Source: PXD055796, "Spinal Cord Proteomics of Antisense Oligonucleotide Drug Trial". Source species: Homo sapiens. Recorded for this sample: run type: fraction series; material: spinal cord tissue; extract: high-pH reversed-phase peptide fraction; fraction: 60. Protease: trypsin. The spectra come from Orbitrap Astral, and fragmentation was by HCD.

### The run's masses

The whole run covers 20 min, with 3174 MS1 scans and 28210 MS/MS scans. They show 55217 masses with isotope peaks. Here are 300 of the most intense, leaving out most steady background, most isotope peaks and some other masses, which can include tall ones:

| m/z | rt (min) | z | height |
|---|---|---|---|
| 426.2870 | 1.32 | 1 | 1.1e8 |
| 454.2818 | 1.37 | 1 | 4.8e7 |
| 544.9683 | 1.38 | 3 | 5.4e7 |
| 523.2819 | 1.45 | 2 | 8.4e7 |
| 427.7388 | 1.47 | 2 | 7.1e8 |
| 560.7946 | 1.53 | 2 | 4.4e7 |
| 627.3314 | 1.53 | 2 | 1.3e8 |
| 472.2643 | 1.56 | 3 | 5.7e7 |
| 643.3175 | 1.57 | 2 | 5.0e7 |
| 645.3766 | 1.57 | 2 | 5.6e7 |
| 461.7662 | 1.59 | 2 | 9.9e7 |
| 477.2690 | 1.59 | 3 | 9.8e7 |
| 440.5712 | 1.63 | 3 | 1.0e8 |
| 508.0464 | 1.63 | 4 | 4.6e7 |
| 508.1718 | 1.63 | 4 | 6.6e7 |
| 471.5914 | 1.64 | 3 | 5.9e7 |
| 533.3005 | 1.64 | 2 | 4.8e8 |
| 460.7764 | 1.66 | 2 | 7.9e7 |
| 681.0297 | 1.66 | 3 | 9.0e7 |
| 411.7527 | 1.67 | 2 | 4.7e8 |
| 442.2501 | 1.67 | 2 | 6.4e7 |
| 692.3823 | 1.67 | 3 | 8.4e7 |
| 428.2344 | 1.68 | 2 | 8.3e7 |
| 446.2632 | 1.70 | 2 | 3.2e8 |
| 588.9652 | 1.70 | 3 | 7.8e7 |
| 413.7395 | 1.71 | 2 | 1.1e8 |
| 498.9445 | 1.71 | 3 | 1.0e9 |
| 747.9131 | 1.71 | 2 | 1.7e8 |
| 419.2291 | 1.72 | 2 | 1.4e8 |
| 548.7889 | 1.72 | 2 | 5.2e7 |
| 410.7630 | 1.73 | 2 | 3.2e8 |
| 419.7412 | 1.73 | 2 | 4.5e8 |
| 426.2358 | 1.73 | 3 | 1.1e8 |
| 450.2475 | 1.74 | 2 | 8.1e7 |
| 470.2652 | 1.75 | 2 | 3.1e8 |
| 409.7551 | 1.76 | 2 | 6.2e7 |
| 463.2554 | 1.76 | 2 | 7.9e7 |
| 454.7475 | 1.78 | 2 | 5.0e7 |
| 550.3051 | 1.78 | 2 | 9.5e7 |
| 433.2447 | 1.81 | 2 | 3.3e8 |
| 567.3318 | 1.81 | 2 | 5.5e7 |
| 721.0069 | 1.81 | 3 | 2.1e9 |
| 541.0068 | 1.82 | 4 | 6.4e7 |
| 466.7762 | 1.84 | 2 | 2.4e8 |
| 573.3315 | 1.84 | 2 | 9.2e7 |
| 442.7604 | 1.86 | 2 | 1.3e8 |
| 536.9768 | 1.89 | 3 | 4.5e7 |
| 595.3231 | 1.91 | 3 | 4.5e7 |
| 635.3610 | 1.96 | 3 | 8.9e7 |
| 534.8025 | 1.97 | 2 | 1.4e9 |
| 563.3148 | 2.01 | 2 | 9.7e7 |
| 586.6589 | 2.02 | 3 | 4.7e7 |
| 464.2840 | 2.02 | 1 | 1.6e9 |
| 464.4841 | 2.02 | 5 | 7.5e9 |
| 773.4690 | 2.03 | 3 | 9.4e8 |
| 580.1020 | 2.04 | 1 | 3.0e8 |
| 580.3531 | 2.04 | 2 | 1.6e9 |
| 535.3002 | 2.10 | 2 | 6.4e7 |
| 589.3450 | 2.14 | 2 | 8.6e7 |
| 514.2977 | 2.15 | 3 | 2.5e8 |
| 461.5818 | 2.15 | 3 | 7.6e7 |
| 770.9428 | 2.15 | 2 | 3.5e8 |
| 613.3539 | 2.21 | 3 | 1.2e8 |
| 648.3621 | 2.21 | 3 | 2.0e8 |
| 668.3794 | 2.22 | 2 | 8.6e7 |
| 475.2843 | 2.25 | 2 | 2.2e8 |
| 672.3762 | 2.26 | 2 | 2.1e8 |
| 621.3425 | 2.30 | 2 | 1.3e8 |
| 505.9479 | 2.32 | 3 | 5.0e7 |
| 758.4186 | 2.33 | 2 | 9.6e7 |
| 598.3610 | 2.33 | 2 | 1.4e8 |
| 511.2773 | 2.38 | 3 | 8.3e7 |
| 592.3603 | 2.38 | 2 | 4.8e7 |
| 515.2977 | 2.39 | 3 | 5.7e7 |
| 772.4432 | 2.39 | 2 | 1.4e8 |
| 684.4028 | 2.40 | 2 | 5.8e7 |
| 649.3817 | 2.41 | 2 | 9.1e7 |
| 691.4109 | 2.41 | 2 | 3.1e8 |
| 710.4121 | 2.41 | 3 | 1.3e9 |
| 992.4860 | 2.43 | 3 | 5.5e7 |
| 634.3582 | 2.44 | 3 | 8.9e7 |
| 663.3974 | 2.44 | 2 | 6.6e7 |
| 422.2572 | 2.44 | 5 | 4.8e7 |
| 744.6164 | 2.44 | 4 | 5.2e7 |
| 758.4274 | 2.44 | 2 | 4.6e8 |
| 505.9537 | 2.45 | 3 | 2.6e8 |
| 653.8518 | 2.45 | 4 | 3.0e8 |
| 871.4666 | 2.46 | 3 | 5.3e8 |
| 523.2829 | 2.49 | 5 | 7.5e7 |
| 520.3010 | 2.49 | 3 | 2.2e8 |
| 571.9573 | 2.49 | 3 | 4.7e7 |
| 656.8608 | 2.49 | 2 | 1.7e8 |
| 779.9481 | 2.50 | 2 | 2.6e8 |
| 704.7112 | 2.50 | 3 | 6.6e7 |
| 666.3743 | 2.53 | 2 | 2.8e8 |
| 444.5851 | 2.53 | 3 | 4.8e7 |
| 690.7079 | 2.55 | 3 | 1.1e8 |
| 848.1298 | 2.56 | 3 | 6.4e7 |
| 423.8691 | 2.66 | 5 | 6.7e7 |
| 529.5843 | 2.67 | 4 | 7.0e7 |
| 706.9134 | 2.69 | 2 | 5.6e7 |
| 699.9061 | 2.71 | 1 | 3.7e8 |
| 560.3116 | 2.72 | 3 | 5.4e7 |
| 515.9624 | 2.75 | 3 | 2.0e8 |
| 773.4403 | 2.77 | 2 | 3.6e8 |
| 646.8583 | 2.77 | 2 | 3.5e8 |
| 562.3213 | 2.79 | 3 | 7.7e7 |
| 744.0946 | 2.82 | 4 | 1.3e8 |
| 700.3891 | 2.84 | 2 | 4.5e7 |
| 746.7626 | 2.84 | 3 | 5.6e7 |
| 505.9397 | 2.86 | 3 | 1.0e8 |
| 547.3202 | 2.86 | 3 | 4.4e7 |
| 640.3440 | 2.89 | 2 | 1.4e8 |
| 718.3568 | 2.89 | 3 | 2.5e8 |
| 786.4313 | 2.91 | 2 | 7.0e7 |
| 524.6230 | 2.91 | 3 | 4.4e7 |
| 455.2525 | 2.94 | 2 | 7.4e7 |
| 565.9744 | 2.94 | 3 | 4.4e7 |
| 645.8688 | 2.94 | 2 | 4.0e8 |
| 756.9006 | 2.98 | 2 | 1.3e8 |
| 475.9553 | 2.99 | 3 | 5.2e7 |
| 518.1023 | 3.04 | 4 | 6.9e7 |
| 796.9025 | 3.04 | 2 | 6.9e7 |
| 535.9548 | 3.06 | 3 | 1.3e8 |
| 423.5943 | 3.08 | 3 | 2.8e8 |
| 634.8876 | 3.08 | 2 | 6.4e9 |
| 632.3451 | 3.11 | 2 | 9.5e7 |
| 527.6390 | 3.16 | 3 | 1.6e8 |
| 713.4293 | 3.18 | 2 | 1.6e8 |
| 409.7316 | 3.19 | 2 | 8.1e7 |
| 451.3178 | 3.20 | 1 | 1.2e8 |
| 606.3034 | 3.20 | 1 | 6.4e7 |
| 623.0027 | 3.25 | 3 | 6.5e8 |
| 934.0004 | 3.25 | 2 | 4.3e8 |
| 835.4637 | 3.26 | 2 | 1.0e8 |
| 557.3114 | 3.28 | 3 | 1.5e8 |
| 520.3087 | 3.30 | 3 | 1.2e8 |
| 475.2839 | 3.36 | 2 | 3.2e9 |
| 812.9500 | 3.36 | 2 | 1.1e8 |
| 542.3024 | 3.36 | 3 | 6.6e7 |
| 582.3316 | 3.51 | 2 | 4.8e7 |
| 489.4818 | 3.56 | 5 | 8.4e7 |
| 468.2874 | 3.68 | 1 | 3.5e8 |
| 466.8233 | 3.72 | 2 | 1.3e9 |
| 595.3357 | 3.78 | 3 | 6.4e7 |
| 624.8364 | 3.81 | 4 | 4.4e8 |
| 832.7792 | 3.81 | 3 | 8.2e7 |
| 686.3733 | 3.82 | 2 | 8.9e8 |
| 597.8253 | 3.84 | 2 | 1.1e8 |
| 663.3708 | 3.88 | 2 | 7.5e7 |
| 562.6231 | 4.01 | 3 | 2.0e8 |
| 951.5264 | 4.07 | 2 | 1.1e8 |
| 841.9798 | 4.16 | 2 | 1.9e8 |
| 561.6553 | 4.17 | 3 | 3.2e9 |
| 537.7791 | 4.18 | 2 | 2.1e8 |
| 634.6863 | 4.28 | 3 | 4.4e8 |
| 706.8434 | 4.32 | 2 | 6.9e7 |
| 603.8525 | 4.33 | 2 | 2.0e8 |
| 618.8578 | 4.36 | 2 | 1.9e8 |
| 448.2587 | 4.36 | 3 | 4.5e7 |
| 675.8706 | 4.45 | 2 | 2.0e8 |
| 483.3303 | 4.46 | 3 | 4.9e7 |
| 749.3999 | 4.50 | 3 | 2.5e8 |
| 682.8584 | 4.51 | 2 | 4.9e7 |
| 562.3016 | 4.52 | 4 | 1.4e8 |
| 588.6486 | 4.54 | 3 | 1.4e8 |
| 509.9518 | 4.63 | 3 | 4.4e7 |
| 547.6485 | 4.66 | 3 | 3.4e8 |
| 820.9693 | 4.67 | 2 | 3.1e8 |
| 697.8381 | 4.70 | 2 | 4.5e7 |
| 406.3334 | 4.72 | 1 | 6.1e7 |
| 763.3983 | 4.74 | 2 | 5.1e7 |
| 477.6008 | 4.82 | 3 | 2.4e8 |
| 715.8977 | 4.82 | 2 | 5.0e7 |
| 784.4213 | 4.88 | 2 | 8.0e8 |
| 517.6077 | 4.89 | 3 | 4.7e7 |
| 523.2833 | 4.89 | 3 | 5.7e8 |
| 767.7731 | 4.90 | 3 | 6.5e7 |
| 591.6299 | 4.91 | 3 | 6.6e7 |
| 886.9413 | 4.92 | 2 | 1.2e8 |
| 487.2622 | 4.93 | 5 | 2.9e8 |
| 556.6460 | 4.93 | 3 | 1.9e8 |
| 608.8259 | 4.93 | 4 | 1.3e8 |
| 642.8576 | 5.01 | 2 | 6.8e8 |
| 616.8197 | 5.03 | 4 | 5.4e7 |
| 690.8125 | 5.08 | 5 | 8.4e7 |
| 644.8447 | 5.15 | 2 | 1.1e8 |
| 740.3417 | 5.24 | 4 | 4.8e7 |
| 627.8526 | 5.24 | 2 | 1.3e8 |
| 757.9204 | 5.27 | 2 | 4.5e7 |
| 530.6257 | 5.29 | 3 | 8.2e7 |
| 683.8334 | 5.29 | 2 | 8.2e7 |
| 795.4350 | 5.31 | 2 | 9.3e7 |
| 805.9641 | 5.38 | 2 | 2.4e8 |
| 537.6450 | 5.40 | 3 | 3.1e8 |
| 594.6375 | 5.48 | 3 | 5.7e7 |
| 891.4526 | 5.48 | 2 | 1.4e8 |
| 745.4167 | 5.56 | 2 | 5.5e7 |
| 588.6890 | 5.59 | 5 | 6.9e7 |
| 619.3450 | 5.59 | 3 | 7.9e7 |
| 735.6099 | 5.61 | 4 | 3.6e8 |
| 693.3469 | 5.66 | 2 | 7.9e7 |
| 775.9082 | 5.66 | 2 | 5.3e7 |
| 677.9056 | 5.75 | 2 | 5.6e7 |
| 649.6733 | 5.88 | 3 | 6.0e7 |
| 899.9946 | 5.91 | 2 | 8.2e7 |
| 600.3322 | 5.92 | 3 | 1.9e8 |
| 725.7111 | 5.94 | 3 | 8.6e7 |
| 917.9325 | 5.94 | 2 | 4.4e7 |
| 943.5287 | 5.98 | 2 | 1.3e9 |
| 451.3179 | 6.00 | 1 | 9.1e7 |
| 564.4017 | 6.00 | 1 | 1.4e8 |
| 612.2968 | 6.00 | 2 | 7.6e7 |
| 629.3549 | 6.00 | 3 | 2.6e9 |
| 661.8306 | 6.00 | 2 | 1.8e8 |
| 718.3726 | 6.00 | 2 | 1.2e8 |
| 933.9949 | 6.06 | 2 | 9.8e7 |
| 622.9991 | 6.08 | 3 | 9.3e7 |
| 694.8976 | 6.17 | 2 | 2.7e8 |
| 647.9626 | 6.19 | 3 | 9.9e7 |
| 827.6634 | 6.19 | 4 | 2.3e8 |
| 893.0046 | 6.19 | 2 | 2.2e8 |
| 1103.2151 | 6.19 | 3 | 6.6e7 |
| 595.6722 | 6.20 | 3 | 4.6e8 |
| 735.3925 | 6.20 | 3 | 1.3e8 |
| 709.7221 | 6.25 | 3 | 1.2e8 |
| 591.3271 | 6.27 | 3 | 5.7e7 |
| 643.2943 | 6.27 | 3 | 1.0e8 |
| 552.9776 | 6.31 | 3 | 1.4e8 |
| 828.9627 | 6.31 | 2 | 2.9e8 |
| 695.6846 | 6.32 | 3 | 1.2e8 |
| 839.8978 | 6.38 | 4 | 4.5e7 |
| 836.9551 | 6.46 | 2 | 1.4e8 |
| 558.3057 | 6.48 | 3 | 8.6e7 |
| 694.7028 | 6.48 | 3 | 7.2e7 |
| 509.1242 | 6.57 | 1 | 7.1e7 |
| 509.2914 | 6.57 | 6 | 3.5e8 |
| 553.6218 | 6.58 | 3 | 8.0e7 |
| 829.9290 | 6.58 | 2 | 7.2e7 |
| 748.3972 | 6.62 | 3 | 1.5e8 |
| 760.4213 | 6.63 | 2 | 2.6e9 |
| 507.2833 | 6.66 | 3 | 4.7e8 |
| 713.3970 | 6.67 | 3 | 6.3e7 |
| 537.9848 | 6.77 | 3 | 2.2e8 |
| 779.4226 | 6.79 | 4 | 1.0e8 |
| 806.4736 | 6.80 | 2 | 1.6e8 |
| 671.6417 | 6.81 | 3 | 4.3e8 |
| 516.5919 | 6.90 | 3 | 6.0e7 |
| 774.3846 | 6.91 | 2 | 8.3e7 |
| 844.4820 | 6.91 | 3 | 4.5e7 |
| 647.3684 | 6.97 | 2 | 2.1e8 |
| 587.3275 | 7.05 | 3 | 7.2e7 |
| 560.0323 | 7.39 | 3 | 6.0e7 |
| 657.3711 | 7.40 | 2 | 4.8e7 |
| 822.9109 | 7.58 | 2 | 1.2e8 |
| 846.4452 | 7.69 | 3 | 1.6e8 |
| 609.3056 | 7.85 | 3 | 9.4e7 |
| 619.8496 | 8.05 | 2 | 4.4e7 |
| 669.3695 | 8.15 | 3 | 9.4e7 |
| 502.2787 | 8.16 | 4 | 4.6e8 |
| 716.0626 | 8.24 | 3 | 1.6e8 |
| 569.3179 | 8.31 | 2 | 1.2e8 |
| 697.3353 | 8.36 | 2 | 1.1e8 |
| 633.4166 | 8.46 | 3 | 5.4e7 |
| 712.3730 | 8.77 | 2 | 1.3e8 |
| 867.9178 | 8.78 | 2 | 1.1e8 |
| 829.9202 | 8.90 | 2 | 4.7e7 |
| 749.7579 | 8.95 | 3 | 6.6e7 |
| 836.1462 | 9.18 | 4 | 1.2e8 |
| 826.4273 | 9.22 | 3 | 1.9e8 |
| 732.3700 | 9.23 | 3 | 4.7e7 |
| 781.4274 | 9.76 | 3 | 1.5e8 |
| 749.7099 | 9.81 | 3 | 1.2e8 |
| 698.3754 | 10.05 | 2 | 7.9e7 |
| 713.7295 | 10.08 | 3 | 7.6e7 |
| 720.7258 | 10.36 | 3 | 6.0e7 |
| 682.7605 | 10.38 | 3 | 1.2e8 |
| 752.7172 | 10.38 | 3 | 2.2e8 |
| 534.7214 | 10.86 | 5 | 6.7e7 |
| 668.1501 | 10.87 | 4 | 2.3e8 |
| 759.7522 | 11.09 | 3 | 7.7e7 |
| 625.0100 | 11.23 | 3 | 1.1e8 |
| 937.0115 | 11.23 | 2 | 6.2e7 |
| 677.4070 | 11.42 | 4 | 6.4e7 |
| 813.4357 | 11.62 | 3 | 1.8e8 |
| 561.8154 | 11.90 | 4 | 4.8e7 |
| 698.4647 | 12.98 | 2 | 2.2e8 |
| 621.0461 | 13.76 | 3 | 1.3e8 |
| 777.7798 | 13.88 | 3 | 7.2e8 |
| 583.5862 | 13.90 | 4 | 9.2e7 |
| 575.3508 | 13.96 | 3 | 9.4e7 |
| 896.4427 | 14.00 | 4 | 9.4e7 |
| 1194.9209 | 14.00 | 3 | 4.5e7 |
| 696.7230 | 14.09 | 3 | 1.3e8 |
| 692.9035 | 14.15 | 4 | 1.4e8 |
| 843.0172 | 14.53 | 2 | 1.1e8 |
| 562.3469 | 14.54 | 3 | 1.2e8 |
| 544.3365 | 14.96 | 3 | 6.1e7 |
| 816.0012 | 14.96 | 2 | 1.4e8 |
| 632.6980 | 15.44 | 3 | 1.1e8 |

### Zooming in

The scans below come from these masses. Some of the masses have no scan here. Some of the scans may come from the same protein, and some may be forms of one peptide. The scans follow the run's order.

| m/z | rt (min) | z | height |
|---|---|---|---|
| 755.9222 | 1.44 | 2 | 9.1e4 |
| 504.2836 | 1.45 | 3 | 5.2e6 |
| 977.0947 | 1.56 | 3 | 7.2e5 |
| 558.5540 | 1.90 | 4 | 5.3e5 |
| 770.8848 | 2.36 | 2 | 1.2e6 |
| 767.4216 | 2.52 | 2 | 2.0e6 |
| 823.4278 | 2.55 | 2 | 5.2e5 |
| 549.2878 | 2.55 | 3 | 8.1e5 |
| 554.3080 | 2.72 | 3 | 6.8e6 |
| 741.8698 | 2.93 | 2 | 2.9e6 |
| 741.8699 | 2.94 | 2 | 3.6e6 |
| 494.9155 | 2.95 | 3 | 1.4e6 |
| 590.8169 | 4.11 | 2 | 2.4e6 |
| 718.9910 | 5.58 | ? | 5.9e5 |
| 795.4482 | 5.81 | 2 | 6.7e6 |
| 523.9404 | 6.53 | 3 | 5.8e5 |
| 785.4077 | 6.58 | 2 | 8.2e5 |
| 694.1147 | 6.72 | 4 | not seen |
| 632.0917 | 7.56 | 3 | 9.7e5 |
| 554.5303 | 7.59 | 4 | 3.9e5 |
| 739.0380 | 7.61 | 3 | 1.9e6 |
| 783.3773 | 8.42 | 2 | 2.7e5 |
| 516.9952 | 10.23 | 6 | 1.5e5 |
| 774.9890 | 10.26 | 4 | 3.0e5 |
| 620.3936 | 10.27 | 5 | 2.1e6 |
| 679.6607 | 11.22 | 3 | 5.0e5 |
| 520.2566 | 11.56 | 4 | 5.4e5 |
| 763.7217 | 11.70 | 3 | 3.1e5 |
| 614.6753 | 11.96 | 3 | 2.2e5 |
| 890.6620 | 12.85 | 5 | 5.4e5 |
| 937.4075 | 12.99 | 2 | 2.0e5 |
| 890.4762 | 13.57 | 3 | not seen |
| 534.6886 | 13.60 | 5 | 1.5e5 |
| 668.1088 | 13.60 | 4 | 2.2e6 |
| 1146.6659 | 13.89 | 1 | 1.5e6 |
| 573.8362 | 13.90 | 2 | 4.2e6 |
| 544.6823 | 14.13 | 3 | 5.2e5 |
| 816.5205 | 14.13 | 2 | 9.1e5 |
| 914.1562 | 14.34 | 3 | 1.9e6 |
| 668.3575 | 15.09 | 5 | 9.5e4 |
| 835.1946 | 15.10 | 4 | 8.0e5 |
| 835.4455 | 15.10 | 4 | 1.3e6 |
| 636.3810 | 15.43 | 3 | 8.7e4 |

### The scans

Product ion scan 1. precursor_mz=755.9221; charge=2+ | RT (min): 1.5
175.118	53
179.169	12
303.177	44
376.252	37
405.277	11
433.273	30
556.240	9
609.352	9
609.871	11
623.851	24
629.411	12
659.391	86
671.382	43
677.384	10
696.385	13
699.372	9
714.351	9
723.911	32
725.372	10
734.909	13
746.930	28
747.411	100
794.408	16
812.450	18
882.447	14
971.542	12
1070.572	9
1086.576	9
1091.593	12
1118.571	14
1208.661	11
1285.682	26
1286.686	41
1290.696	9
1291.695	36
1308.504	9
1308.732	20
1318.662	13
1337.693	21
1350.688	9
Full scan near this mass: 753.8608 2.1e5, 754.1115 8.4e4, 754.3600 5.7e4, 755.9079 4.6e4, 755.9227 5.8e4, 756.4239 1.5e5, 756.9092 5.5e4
Peaks accounted for:
175.12	y1
303.18	y2
376.25	b1
629.41	b3
714.35	y7
746.93	precursor-18(2+)
747.41	precursor-17(2+)
882.45	y9
1118.57	y11-17
1208.66	b10
Proposed sequence: (tmtpro)-APRPAPGGAEQR, probability 0.90

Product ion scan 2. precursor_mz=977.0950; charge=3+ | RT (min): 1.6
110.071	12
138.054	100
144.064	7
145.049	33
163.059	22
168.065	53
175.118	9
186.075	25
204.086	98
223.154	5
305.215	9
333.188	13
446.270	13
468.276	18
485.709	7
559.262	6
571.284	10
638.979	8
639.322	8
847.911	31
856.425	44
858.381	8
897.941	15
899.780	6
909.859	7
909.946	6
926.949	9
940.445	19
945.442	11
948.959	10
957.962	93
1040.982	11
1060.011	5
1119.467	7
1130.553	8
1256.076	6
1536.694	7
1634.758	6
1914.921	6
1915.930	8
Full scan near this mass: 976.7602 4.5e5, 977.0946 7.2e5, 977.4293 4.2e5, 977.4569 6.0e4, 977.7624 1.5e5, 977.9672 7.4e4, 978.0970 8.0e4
Peaks accounted for:
110.07	Imm-H
138.05	oxonium HexNAc fragment
144.06	oxonium HexNAc fragment
168.07	oxonium HexNAc-2H2O
175.12	y1
186.08	oxonium HexNAc-H2O
204.09	oxonium HexNAc
305.22	whole tag
333.19	y3
446.27	y4
468.28	b1
571.28	Y0(3+)
638.98	Y1(3+)
856.43	Y0(2+)
957.96	Y1(2+)
1914.92	Y1
1915.93	Y1+i
Proposed sequence: (tmtpro)-YN(HexNAc2Hex5)C(cam)TATNHIGTR as its M+1 isotope, probability 0.90

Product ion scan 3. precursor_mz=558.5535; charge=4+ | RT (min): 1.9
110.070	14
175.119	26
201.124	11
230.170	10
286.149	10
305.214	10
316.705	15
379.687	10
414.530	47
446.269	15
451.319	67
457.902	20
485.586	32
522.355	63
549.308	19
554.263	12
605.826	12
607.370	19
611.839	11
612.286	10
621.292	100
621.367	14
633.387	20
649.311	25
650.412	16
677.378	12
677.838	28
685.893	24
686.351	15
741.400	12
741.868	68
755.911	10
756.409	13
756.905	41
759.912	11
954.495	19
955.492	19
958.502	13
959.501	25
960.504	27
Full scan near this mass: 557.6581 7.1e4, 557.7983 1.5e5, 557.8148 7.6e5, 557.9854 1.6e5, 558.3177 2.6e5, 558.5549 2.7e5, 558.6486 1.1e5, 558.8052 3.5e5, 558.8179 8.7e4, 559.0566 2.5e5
Peaks accounted for:
110.07	Imm-H
305.21	whole tag
414.53	b8(3+)
451.32	y1
522.36	y2
612.29	b8-18(2+)
621.29	b8(2+)
633.39	y3-17
649.31	b3
650.41	y3
677.84	b9(2+)
741.87	b10(2+)
Proposed sequence: (tmtpro)-DNDHSRPDIQVQAK(tmtpro), probability 0.99

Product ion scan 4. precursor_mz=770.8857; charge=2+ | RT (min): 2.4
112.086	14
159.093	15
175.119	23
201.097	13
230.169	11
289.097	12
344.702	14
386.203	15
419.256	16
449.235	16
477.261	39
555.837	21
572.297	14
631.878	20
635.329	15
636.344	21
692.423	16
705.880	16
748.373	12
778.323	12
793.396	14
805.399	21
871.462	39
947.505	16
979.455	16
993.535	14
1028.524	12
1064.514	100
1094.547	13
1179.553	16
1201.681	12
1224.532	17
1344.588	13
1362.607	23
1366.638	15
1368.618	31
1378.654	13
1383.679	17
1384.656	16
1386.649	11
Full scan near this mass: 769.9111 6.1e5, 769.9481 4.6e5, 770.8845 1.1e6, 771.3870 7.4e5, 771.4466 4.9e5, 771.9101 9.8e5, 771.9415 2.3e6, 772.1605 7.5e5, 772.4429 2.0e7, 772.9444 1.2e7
Peaks accounted for:
112.09	Imm-R-17
159.09	Imm-W
175.12	y1
477.26	b2
635.33	b4
748.37	y6
793.40	b6
805.40	y7
1064.51	y10
1179.55	y11
1366.64	b11
Proposed sequence: (tmtpro)-GDASTGWNSVSR, probability 0.99

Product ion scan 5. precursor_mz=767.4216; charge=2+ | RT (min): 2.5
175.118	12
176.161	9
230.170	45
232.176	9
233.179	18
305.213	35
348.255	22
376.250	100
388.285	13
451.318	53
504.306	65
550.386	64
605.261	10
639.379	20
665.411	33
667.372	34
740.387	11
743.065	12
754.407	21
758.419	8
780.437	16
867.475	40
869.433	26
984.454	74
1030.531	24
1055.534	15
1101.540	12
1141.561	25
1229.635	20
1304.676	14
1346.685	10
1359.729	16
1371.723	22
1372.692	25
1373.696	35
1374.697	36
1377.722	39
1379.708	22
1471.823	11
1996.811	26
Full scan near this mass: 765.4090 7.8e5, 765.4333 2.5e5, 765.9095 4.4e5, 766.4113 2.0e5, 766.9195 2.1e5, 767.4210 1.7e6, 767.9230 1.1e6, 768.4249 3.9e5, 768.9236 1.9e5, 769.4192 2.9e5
Peaks accounted for:
305.21	whole tag
348.26	a1
376.25	b1
451.32	y1
504.31	b2
550.39	y2
639.38	a3
665.41	y3
667.37	b3
754.41	b4
758.42	precursor-18(2+)
780.44	y4
867.48	y5
869.43	b5
984.45	b6
1030.53	y6
1141.56	y7-17
Proposed sequence: (tmtpro)-AQYSDDVK(tmtpro), probability 0.99

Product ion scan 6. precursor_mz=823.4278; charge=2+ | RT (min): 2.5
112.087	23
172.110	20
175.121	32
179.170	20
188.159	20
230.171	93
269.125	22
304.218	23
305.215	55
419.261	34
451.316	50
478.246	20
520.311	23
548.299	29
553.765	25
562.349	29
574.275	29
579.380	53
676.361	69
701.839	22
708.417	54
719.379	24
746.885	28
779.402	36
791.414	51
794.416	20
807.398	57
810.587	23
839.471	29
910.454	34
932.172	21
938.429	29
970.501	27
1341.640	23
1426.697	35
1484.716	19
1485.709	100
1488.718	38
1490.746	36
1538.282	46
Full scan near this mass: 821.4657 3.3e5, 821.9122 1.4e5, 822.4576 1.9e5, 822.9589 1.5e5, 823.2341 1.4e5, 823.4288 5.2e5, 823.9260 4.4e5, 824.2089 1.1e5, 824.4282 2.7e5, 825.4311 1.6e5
Peaks accounted for:
305.22	whole tag
419.26	b1
451.32	y1
520.31	a2
548.30	b2
562.35	y2-17
579.38	y2
676.36	b3
708.42	y3
779.40	a4
807.40	b4
839.47	y4
938.43	b5
970.50	y5
Proposed sequence: (tmtpro)-NEQMMEQK(tmtpro), probability 0.99

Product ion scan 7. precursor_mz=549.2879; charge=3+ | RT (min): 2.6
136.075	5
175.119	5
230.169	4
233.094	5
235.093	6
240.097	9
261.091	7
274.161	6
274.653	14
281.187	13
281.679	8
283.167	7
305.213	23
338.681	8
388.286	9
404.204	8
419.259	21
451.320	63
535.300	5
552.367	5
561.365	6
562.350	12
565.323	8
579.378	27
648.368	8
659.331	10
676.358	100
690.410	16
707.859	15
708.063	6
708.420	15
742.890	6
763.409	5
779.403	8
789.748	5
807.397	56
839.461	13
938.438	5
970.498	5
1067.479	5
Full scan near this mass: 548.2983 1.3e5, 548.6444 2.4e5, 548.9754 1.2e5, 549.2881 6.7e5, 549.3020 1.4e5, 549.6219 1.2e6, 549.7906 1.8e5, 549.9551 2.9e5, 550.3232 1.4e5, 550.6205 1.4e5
The same neutral mass as scan 6, at another charge and at about the same time. The peaks in common include scan 6's b3, b4, b5, y1, y2, y3, y4 and y5.
Peaks accounted for:
233.09	ME-28 internal
261.09	ME internal
281.68	y2-17(2+)
305.21	whole tag
419.26	b1
451.32	y1
561.37	y2-18
562.35	y2-17
579.38	y2
648.37	a3
659.33	b3-17
676.36	b3
690.41	y3-18
708.42	y3
779.40	a4
807.40	b4
839.46	y4
938.44	b5
970.50	y5
1067.48	b6
Proposed sequence: (tmtpro)-NEQMMEQK(tmtpro), probability 0.99

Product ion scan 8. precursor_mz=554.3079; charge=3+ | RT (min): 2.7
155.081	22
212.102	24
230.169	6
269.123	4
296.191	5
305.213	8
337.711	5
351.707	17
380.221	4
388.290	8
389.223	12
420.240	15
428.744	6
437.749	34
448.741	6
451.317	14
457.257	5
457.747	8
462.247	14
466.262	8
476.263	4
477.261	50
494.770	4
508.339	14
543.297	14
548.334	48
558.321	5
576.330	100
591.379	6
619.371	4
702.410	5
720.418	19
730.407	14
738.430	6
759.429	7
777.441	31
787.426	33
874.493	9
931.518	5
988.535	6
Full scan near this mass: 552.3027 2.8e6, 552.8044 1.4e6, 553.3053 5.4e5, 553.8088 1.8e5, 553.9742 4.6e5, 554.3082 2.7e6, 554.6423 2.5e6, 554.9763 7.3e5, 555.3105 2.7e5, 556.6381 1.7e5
Peaks accounted for:
155.08	PG internal
212.10	PGG internal
269.12	GGPG internal
296.19	y3(2+)
305.21	whole tag
351.71	y4-18(2+)
380.22	y5-18(2+)
389.22	y5(2+)
420.24	b1
428.74	y6-18(2+)
437.75	y6(2+)
451.32	y1
457.26	y7-18(2+)
457.75	y7-17(2+)
466.26	y7(2+)
477.26	b2
494.77	y8(2+)
508.34	y2
543.30	y9(2+)
548.33	a3
558.32	b3-18
576.33	b3
591.38	y3
702.41	y4-18
720.42	y4
730.41	b5
759.43	y5-18
777.44	y5
787.43	b6
874.49	y6
931.52	y7
988.54	y8
Proposed sequence: (tmtpro)-DGVPGGPGET(-h2o)GK(tmtpro), probability 0.85

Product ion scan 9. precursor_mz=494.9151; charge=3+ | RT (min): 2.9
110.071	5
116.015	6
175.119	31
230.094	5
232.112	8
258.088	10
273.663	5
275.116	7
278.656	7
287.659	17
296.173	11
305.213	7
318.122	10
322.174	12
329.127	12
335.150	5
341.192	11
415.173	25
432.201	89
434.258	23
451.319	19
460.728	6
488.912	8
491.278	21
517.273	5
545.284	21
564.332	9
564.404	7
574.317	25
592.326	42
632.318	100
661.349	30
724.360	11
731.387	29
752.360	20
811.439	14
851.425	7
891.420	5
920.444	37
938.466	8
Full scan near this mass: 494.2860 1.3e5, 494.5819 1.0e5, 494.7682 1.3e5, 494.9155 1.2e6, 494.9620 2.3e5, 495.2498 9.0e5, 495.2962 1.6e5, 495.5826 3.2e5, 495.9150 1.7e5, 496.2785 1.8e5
Peaks accounted for:
175.12	y1
230.09	PC(cam)-28 internal
258.09	PC(cam) internal
305.21	whole tag
318.12	y2-17
335.15	y2
415.17	y3-17
432.20	y3
434.26	b1
488.91	precursor-18(3+)
491.28	b2
545.28	y4
564.33	a3
574.32	b3-18
592.33	b3
632.32	y5
724.36	a4
731.39	y6
752.36	b4
851.43	b5
891.42	y7
920.44	b6-18
938.47	b6
Proposed sequence: (tmtpro)-EGTC(cam)VSIPC(cam)R, probability 0.99

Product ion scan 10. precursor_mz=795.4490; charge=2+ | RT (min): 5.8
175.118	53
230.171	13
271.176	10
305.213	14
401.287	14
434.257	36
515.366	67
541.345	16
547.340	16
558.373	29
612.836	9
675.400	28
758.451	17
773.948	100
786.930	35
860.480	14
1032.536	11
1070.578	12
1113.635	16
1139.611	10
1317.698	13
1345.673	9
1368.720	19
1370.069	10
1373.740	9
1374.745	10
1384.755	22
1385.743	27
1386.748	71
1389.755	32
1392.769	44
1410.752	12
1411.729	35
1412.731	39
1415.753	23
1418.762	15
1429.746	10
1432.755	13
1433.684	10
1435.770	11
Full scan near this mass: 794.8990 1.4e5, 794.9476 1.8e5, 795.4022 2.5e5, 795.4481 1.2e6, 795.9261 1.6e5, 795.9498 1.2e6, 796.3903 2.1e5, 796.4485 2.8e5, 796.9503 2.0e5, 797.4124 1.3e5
Peaks accounted for:
175.12	y1
271.18	y2-17
305.21	whole tag
401.29	y3
434.26	b1
547.34	b2
675.40	b3
786.93	precursor-17(2+)
1139.61	y9-17
Proposed sequence: (tmtpro)-ELQRENDLLR, probability 0.98

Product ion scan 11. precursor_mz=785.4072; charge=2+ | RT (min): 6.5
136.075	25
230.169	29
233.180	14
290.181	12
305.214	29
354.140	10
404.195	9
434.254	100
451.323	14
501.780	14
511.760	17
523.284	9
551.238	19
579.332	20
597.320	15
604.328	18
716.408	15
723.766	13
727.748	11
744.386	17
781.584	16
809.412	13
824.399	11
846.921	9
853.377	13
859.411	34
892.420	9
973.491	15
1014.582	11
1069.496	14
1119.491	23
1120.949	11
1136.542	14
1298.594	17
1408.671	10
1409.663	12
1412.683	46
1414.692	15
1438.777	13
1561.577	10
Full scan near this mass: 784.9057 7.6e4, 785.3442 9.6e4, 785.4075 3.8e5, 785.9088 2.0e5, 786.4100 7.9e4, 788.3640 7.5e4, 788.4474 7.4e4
Peaks accounted for:
136.08	Imm-Y
305.21	whole tag
434.25	b1
451.32	y1
597.32	b2
744.39	b3
859.41	b4
973.49	y5
1119.49	b6
Proposed sequence: (tmtpro)-EYFDEMK(tmtpro), probability 0.95

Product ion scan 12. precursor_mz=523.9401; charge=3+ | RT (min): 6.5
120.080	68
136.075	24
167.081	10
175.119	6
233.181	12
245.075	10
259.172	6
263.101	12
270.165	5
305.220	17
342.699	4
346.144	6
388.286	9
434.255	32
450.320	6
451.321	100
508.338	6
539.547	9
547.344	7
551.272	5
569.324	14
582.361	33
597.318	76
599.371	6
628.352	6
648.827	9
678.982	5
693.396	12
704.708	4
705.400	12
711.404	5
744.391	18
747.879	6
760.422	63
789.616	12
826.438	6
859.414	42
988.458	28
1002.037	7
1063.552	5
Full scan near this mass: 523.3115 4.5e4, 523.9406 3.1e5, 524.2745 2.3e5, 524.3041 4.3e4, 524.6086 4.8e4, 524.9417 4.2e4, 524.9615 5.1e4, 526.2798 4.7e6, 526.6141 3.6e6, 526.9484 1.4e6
The same neutral mass as scan 11, at another charge and at about the same time. The peaks in common include that scan's b1, b2, b3, b4 and y1.
Peaks accounted for:
120.08	Imm-F
136.08	Imm-Y
245.08	DE internal
263.10	FD internal
434.26	b1
451.32	y1
569.32	a2
582.36	y2
597.32	b2
693.40	y3-18
711.40	y3
744.39	b3
826.44	y4
859.41	b4
988.46	b5
Proposed sequence: (tmtpro)-EYFDEMK(tmtpro), probability 0.99

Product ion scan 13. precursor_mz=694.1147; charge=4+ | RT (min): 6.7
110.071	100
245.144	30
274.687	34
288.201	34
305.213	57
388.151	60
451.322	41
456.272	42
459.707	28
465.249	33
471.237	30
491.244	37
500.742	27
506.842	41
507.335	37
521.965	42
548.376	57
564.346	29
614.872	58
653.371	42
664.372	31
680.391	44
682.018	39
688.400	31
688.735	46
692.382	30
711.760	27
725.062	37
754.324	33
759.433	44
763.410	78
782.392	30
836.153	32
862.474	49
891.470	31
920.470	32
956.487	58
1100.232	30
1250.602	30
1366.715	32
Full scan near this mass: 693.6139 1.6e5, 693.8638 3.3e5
Peaks accounted for:
305.21	whole tag
451.32	y1
465.25	b1
506.84	y3(2+)
564.35	y4(2+)
614.87	y5(2+)
664.37	a3
680.39	y6(2+)
692.38	b3
763.41	b4
862.47	b5
Proposed sequence: (tmtpro)-C(cam)NIAVEEEYMTDEK(tmtpro)K(tmtpro) as its M+2 isotope, probability 0.99

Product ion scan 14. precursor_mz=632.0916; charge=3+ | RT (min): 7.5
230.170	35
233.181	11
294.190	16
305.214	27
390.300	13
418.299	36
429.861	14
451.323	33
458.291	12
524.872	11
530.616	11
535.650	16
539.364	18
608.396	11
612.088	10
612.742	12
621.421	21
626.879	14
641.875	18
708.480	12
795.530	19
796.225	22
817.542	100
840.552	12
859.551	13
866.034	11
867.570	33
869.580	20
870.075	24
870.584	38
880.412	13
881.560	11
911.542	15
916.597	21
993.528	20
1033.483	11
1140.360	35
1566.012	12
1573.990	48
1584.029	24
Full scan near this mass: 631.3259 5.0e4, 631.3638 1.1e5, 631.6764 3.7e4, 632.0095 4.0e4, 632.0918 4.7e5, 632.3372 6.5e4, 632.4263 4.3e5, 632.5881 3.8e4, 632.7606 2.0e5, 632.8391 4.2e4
Peaks accounted for:
305.21	whole tag
390.30	a1
418.30	b1
451.32	y1
539.36	b4(2+)
621.42	y3
817.54	y5
Proposed sequence: (tmtpro)-ILNK(tmtpro)PVGLK(tmtpro), probability 0.98

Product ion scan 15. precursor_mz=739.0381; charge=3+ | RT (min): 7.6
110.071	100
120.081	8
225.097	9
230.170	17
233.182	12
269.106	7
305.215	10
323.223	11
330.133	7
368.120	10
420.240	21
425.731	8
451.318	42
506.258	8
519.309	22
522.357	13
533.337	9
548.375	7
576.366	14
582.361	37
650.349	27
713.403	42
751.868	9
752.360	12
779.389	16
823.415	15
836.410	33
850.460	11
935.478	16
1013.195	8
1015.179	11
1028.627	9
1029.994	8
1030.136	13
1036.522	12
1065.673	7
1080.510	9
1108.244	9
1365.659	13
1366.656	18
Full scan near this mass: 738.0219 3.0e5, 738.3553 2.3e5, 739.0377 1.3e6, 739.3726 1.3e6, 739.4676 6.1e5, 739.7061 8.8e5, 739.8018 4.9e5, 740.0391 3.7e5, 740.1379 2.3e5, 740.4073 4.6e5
Peaks accounted for:
110.07	Imm-H
269.11	HM internal
305.22	whole tag
368.12	DDH internal
420.24	b1
425.73	y4(2+)
451.32	y1
519.31	b2
582.36	y2
650.35	b3
713.40	y3
779.39	b4
836.41	b5
850.46	y4
935.48	b6
1036.52	b7
1080.51	y6
1365.66	b10
1366.66	b10+i
Proposed sequence: (tmtpro)-DVMEGVTVDDHMMK(tmtpro), probability 0.99

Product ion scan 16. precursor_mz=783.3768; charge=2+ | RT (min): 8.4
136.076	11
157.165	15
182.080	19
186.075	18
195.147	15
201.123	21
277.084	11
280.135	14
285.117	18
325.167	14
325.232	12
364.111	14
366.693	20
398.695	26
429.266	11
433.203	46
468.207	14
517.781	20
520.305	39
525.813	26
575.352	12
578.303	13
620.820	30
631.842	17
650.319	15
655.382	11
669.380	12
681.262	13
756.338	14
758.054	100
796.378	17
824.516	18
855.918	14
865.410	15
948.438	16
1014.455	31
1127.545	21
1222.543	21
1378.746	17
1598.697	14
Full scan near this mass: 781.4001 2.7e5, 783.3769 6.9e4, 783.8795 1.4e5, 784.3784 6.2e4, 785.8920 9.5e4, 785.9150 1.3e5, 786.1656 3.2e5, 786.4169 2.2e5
Peaks accounted for:
136.08	Imm-Y
182.08	y1
520.31	b2
650.32	b3-17
796.38	b4
865.41	b5-18
1014.46	b6
1127.55	b7
Proposed sequence: (tmtpro)-SQM(ox)ESMLISGY, probability 0.99

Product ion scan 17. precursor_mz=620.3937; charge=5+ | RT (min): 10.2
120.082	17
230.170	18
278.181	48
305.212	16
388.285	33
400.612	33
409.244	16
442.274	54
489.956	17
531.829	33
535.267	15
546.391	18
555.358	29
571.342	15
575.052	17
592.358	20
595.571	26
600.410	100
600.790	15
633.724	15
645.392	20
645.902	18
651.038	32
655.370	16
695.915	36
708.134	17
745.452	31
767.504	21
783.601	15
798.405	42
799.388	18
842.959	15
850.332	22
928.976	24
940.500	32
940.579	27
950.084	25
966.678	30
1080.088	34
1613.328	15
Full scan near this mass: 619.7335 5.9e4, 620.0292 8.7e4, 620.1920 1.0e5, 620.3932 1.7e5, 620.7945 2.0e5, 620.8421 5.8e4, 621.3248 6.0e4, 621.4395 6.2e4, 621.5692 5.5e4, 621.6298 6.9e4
Peaks accounted for:
278.18	b2(2+)
305.21	whole tag
400.61	b5(3+)
409.24	PPTI internal
442.27	b1
531.83	y6(2+)
546.39	LK(tmtpro) internal
555.36	b2
600.41	b5(2+)
645.39	y8(2+)
695.92	y9(2+)
745.45	y10(2+)
767.50	b4
940.58	y14-18(2+)
Proposed sequence: (tmtpro)-HIVLK(tmtpro)PPTIVTQVIEVNK(tmtpro)R as its M+1 isotope, probability 0.90

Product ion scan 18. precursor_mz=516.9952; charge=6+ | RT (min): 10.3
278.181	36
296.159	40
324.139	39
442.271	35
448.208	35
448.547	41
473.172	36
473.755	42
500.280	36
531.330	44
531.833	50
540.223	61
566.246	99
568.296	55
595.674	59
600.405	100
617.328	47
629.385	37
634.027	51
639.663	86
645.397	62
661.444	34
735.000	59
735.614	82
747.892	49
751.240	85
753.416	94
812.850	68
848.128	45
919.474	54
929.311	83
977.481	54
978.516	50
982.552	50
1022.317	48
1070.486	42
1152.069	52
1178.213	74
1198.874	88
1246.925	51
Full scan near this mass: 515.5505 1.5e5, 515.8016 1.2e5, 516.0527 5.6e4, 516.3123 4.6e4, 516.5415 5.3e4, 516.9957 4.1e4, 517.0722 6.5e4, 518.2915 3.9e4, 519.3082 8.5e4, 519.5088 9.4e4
Peaks accounted for:
278.18	b2(2+)
442.27	b1
531.83	y6(2+)
600.41	b5(2+)
645.40	y8(2+)
Proposed sequence: (tmtpro)-HIVLK(tmtpro)PPTIVTQVIEVNK(tmtpro)R, probability 0.90

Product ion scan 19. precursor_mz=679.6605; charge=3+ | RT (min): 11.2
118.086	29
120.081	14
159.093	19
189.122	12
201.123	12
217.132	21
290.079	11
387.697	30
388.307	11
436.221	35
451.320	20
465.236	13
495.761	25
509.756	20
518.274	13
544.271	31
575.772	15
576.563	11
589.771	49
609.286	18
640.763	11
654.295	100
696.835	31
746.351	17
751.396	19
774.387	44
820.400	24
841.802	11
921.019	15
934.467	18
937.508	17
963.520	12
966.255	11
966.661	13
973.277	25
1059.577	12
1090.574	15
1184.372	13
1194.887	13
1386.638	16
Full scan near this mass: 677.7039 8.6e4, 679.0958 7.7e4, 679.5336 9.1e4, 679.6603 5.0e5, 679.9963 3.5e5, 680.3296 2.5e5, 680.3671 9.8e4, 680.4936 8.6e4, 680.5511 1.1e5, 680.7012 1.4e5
Peaks accounted for:
118.09	y1
120.08	Imm-F
189.12	y2
290.08	C(cam)E internal
387.70	b4(2+)
436.22	b5(2+)
509.76	b6(2+)
589.77	b7(2+)
654.30	b8(2+)
746.35	b10(2+)
774.39	b4
Proposed sequence: (tmtpro)-HSMNPFC(cam)EIAVEEAV, probability 0.99

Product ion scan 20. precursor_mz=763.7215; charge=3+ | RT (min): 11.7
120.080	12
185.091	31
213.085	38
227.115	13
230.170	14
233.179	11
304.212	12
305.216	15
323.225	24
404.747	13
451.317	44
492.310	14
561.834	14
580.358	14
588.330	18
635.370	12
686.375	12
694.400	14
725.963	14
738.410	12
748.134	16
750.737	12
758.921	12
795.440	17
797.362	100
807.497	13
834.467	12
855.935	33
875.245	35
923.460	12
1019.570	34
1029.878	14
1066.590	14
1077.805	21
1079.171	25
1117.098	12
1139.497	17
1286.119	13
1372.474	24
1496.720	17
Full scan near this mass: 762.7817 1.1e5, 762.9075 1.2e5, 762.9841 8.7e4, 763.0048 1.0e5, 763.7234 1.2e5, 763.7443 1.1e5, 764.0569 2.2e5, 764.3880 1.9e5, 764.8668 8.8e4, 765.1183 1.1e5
Peaks accounted for:
120.08	Imm-F
305.22	whole tag
451.32	y1
580.36	y2
694.40	y3
797.36	b4
807.50	y4
1019.57	y6
1139.50	b7-18
Proposed sequence: (tmtpro)-DFDDLC(cam)SLPDLNEK(tmtpro), probability 0.90

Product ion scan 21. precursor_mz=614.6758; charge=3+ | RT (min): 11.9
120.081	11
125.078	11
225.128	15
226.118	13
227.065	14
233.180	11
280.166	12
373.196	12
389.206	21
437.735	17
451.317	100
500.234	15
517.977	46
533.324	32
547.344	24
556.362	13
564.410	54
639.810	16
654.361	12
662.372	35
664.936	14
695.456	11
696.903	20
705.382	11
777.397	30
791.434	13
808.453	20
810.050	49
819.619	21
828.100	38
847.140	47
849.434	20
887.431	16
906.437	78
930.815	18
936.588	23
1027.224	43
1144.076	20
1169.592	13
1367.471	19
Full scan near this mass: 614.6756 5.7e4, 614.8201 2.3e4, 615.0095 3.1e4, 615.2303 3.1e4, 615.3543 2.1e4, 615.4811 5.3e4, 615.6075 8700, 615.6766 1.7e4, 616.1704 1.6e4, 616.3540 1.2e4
Peaks accounted for:
451.32	y1
533.32	b2
564.41	y2
662.37	b3
695.46	y3
777.40	b4
906.44	b5
936.59	y5
Proposed sequence: (tmtpro)-DLEDEIQMLK(tmtpro), probability 0.99

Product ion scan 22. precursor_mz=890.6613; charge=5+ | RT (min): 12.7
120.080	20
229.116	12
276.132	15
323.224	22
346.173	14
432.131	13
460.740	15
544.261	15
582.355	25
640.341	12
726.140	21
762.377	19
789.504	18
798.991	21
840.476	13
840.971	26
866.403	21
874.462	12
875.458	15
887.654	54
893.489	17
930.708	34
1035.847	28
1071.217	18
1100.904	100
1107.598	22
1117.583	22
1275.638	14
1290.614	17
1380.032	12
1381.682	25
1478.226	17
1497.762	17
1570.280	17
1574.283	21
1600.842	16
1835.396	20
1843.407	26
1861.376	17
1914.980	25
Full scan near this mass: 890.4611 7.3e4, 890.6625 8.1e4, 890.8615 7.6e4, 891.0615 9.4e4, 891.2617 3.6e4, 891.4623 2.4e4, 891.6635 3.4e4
Peaks accounted for: no assignments
Proposed sequence: unidentified

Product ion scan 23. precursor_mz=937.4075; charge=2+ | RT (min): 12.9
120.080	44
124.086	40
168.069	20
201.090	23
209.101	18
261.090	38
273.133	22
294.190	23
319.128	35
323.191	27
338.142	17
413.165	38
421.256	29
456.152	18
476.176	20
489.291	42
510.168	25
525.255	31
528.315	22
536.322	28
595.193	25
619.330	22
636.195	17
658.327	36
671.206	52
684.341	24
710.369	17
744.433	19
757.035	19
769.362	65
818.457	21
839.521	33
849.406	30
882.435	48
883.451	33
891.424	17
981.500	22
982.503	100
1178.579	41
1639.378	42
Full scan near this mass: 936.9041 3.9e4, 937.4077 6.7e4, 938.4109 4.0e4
Peaks accounted for: no assignments
Proposed sequence: no reliable match

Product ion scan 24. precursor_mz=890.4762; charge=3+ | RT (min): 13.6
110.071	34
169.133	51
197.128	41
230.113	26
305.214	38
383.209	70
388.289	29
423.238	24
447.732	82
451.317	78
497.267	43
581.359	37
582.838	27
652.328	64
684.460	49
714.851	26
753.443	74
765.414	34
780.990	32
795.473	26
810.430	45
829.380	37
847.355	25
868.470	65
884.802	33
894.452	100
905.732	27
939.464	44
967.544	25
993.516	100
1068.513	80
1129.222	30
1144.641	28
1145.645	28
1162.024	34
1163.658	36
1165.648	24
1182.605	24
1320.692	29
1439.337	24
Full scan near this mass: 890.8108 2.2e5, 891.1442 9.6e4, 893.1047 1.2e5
Peaks accounted for:
305.21	whole tag
451.32	y1
652.33	b3
753.44	y4
765.41	b4
868.47	y5
884.80	precursor-17(3+)
894.45	b5
967.54	y6
993.52	b6
1145.65	y8-18
1163.66	y8
1320.69	b9
Proposed sequence: (tmtpro)-SMEIEVLVDADPVVDSSQK(tmtpro), probability 0.99

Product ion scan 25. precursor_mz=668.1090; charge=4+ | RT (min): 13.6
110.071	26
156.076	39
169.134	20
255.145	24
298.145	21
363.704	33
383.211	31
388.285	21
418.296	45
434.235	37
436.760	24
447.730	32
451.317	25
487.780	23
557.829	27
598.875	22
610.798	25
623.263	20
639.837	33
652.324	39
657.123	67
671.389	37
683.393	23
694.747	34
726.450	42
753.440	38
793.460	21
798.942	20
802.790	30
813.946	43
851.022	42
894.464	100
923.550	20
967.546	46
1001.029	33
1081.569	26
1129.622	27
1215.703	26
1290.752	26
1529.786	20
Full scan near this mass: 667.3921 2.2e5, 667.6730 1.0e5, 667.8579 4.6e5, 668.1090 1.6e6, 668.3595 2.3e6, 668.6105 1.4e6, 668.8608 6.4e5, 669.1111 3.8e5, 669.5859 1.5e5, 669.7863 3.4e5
The same neutral mass as scan 24, at another charge and at about the same time. Recurring here: that scan's b3, b5, y1, y4 and y6.
Peaks accounted for:
451.32	y1
639.84	y9(2+)
652.32	b3
753.44	y4
894.46	b5
967.55	y6
1001.03	y16-17(2+)
Proposed sequence: (tmtpro)-SMEIEVLVDADPVVDSSQK(tmtpro), probability 0.90

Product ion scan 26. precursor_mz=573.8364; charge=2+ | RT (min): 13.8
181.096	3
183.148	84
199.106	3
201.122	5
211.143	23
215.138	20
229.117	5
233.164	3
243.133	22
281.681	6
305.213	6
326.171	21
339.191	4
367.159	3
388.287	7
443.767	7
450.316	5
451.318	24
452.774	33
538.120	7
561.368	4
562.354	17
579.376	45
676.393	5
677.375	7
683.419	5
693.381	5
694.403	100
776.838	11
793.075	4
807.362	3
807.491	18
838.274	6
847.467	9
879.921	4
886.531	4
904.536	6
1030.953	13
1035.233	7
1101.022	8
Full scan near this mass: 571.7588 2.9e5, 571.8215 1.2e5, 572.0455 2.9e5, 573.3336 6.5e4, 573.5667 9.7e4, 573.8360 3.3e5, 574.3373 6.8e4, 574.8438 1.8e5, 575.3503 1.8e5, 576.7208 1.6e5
Peaks accounted for:
215.14	a2
243.13	b2
305.21	whole tag
326.17	PEV internal
443.77	y5-18(2+)
451.32	y1
452.77	y5(2+)
561.37	y2-18
562.35	y2-17
579.38	y2
807.49	y4
886.53	y5-18
904.54	y5
Proposed sequence: (ac)-SLPEVQK(tmtpro), probability 0.98

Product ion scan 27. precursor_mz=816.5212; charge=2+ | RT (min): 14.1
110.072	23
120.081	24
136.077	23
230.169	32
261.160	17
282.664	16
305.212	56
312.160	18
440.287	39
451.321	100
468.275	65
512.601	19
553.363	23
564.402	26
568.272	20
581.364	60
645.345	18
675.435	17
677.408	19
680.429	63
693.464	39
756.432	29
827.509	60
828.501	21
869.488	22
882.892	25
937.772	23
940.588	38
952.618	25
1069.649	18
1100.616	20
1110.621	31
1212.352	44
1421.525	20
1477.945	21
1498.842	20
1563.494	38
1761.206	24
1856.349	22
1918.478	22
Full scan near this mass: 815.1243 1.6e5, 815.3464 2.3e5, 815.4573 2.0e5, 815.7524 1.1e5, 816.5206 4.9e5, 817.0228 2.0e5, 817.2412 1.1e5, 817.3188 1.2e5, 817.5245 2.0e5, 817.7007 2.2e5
Peaks accounted for:
120.08	Imm-F
136.08	Imm-Y
261.16	FL internal
440.29	a1
451.32	y1
468.28	b1
553.36	a2
564.40	y2
581.36	b2
675.44	y3-17
680.43	b3
827.51	b4
940.59	b5
952.62	y5
Proposed sequence: (tmtpro)-YLVFLQIK(tmtpro), probability 0.99

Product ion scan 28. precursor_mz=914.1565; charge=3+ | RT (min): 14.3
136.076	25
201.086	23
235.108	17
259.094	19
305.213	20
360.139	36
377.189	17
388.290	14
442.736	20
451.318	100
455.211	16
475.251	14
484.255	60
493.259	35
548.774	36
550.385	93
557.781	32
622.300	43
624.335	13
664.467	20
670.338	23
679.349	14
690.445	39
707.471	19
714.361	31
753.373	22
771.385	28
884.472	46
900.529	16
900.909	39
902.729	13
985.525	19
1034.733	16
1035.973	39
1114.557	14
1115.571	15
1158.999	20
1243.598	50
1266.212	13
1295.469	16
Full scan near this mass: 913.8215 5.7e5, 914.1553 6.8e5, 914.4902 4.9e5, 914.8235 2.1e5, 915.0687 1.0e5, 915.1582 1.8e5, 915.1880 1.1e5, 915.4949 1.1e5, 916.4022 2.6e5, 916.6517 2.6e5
Peaks accounted for:
136.08	Imm-Y
305.21	whole tag
360.14	TEE internal
451.32	y1
550.39	y2
670.34	b3
753.37	b4-18
771.39	b4
884.47	b5
985.53	b6
1114.56	b7
1243.60	b8
Proposed sequence: (tmtpro)-DSYTLTEELAEYAEIRVK(tmtpro) as its M+2 isotope, probability 0.90

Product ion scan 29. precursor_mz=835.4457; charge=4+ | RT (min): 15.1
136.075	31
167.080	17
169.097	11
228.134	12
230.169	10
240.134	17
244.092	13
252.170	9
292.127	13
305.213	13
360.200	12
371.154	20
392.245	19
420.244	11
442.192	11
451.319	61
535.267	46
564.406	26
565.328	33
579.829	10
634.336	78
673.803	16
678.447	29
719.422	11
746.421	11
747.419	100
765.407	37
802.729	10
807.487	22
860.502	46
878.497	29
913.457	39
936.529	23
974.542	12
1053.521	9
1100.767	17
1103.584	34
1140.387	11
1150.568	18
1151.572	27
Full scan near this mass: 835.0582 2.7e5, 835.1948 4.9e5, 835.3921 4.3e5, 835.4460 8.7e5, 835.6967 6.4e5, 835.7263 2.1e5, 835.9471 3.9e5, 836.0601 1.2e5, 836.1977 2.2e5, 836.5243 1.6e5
Peaks accounted for:
136.08	Imm-Y
169.10	AP internal
228.13	LN internal
240.13	APA internal
244.09	NE internal
292.13	YQ internal
305.21	whole tag
371.15	PSAD internal
392.25	a1
420.24	b1
442.19	PSADA internal
451.32	y1
535.27	b2
564.41	y2
634.34	b3
678.45	y3
719.42	a4
747.42	b4
807.49	y4
860.50	b5
936.53	y5
974.54	b6
1103.58	b7
Proposed sequence: (tmtpro)-DDVILNEPSADAPAALYQTIEENIK(tmtpro) as its M+1 isotope, probability 0.99

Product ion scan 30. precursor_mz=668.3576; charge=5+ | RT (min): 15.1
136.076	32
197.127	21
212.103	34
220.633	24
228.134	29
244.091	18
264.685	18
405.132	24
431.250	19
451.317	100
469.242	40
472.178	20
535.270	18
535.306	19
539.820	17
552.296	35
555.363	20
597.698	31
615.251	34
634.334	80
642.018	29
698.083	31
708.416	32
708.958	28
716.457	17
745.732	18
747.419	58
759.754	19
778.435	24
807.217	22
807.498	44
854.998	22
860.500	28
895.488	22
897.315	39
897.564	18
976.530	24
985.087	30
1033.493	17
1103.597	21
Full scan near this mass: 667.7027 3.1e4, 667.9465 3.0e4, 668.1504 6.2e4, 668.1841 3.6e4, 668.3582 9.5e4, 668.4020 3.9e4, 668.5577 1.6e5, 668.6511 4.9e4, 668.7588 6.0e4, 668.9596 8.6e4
Peaks accounted for:
136.08	Imm-Y
451.32	y1
535.27	b2
634.33	b3
747.42	b4
807.50	y4
860.50	b5
1103.60	b7
Proposed sequence: (tmtpro)-DDVILNEPSADAPAALYQTIEENIK(tmtpro), probability 0.90

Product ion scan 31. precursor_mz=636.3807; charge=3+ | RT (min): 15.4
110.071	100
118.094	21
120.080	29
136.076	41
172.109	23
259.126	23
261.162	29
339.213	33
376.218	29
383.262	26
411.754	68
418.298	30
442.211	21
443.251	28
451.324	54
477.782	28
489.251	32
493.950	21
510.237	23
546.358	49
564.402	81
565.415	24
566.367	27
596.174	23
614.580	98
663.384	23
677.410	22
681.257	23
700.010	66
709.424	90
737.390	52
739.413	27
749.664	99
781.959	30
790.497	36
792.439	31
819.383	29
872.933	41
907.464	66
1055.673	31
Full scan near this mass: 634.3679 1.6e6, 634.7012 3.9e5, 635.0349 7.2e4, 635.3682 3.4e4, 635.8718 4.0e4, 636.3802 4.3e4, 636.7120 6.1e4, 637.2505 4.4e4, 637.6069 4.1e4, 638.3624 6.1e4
Peaks accounted for:
136.08	Imm-Y
418.30	b1
451.32	y1
546.36	b2
564.40	y2
709.42	b3
Proposed sequence: (tmtpro)-IQYLVYQMLK(tmtpro), probability 0.98

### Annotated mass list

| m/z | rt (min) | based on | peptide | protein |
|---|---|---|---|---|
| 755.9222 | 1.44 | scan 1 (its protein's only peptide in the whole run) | (tmtpro)-APRPAPGGAEQR | ENDOD1 (rests on one peptide) |
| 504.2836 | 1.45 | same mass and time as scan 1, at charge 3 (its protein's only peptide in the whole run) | (tmtpro)-APRPAPGGAEQR | ENDOD1 (rests on one peptide) |
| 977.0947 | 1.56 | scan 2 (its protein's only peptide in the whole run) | (tmtpro)-YN(HexNAc2Hex5)C(cam)TATNHIGTR as its M+1 isotope | NCAM2 (rests on one peptide) |
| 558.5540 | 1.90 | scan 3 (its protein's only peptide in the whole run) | (tmtpro)-DNDHSRPDIQVQAK(tmtpro) | RARS2 (rests on one peptide) |
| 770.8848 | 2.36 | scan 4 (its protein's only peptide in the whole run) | (tmtpro)-GDASTGWNSVSR | CTHRC1 (rests on one peptide) |
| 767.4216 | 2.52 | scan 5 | (tmtpro)-AQYSDDVK(tmtpro) | COL6A3 |
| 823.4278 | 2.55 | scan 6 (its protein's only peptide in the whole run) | (tmtpro)-NEQMMEQK(tmtpro) | GBP1 (rests on one peptide) |
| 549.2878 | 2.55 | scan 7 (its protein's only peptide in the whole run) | (tmtpro)-NEQMMEQK(tmtpro) | GBP1 (rests on one peptide) |
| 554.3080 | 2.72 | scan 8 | (tmtpro)-DGVPGGPGET(-h2o)GK(tmtpro) | COL6A3 |
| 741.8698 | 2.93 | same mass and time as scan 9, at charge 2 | (tmtpro)-EGTC(cam)VSIPC(cam)R | MAG |
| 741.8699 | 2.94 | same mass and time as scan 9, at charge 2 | (tmtpro)-EGTC(cam)VSIPC(cam)R | MAG |
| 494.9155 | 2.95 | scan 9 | (tmtpro)-EGTC(cam)VSIPC(cam)R | MAG |
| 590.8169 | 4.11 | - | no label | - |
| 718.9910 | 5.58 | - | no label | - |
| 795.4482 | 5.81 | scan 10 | (tmtpro)-ELQRENDLLR | ERC2 |
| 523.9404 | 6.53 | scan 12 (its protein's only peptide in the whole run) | (tmtpro)-EYFDEMK(tmtpro) | SNX7 (rests on one peptide) |
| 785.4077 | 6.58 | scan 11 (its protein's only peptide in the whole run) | (tmtpro)-EYFDEMK(tmtpro) | SNX7 (rests on one peptide) |
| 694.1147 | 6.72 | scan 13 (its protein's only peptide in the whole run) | (tmtpro)-C(cam)NIAVEEEYMTDEK(tmtpro)K(tmtpro) as its M+2 isotope | NCOA7 (or a close relative) (rests on one peptide) |
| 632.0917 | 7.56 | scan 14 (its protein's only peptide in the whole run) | (tmtpro)-ILNK(tmtpro)PVGLK(tmtpro) | ITCH (rests on one peptide) |
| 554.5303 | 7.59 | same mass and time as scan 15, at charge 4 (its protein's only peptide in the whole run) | (tmtpro)-DVMEGVTVDDHMMK(tmtpro) | ZNF326 (rests on one peptide) |
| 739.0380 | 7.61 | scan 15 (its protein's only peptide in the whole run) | (tmtpro)-DVMEGVTVDDHMMK(tmtpro) | ZNF326 (rests on one peptide) |
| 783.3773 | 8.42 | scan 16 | (tmtpro)-SQM(ox)ESMLISGY | TCP1 |
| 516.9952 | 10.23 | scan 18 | (tmtpro)-HIVLK(tmtpro)PPTIVTQVIEVNK(tmtpro)R | COL6A3 |
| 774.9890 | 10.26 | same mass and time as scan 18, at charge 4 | (tmtpro)-HIVLK(tmtpro)PPTIVTQVIEVNK(tmtpro)R | COL6A3 |
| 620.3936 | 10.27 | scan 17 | (tmtpro)-HIVLK(tmtpro)PPTIVTQVIEVNK(tmtpro)R as its M+1 isotope | COL6A3 |
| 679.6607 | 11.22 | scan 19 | (tmtpro)-HSMNPFC(cam)EIAVEEAV | ETFB |
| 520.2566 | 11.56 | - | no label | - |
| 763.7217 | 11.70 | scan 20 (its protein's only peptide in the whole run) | (tmtpro)-DFDDLC(cam)SLPDLNEK(tmtpro) | MYO9A (rests on one peptide) |
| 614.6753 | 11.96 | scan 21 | (tmtpro)-DLEDEIQMLK(tmtpro) | ERC2 |
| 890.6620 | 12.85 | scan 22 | no label | - |
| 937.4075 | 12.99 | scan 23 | no label | - |
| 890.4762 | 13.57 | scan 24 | (tmtpro)-SMEIEVLVDADPVVDSSQK(tmtpro) | ACOT7 |
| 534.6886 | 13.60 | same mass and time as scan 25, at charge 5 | (tmtpro)-SMEIEVLVDADPVVDSSQK(tmtpro) | ACOT7 |
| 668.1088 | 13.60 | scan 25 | (tmtpro)-SMEIEVLVDADPVVDSSQK(tmtpro) | ACOT7 |
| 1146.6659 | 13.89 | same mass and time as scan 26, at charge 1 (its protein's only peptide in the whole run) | (ac)-SLPEVQK(tmtpro) | SPATS1 (rests on one peptide) |
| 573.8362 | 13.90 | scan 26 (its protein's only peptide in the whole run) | (ac)-SLPEVQK(tmtpro) | SPATS1 (rests on one peptide) |
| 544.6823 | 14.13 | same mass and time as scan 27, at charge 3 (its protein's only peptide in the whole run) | (tmtpro)-YLVFLQIK(tmtpro) | FRMD5 (rests on one peptide) |
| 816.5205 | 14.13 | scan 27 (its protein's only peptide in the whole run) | (tmtpro)-YLVFLQIK(tmtpro) | FRMD5 (rests on one peptide) |
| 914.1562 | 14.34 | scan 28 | (tmtpro)-DSYTLTEELAEYAEIRVK(tmtpro) as its M+2 isotope | MAG |
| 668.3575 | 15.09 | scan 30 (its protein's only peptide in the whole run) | (tmtpro)-DDVILNEPSADAPAALYQTIEENIK(tmtpro) | ITM2B (rests on one peptide) |
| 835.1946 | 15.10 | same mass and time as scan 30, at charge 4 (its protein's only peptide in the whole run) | (tmtpro)-DDVILNEPSADAPAALYQTIEENIK(tmtpro) | ITM2B (rests on one peptide) |
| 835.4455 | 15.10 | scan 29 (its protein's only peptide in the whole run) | (tmtpro)-DDVILNEPSADAPAALYQTIEENIK(tmtpro) as its M+1 isotope | ITM2B (rests on one peptide) |
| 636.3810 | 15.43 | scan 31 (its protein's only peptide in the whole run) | (tmtpro)-IQYLVYQMLK(tmtpro) | MAPK13 (rests on one peptide) |

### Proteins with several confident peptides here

- Scans 5, 8, 17 and 18: 3 peptides of Collagen alpha-3(VI) chain (COL6A3, P12111). These scans cover residues 426-444, 878-885 and 2185-2196 of its 3177 residues.
- Scans 9 and 28: 2 peptides of Myelin-associated glycoprotein (MAG, P20916). These scans cover residues 34-43 and 609-626 of its 626 residues.
- Scans 10 and 21: 2 peptides of ERC protein 2 (ERC2, O15083). These scans cover residues 156-165 and 396-405 of its 957 residues.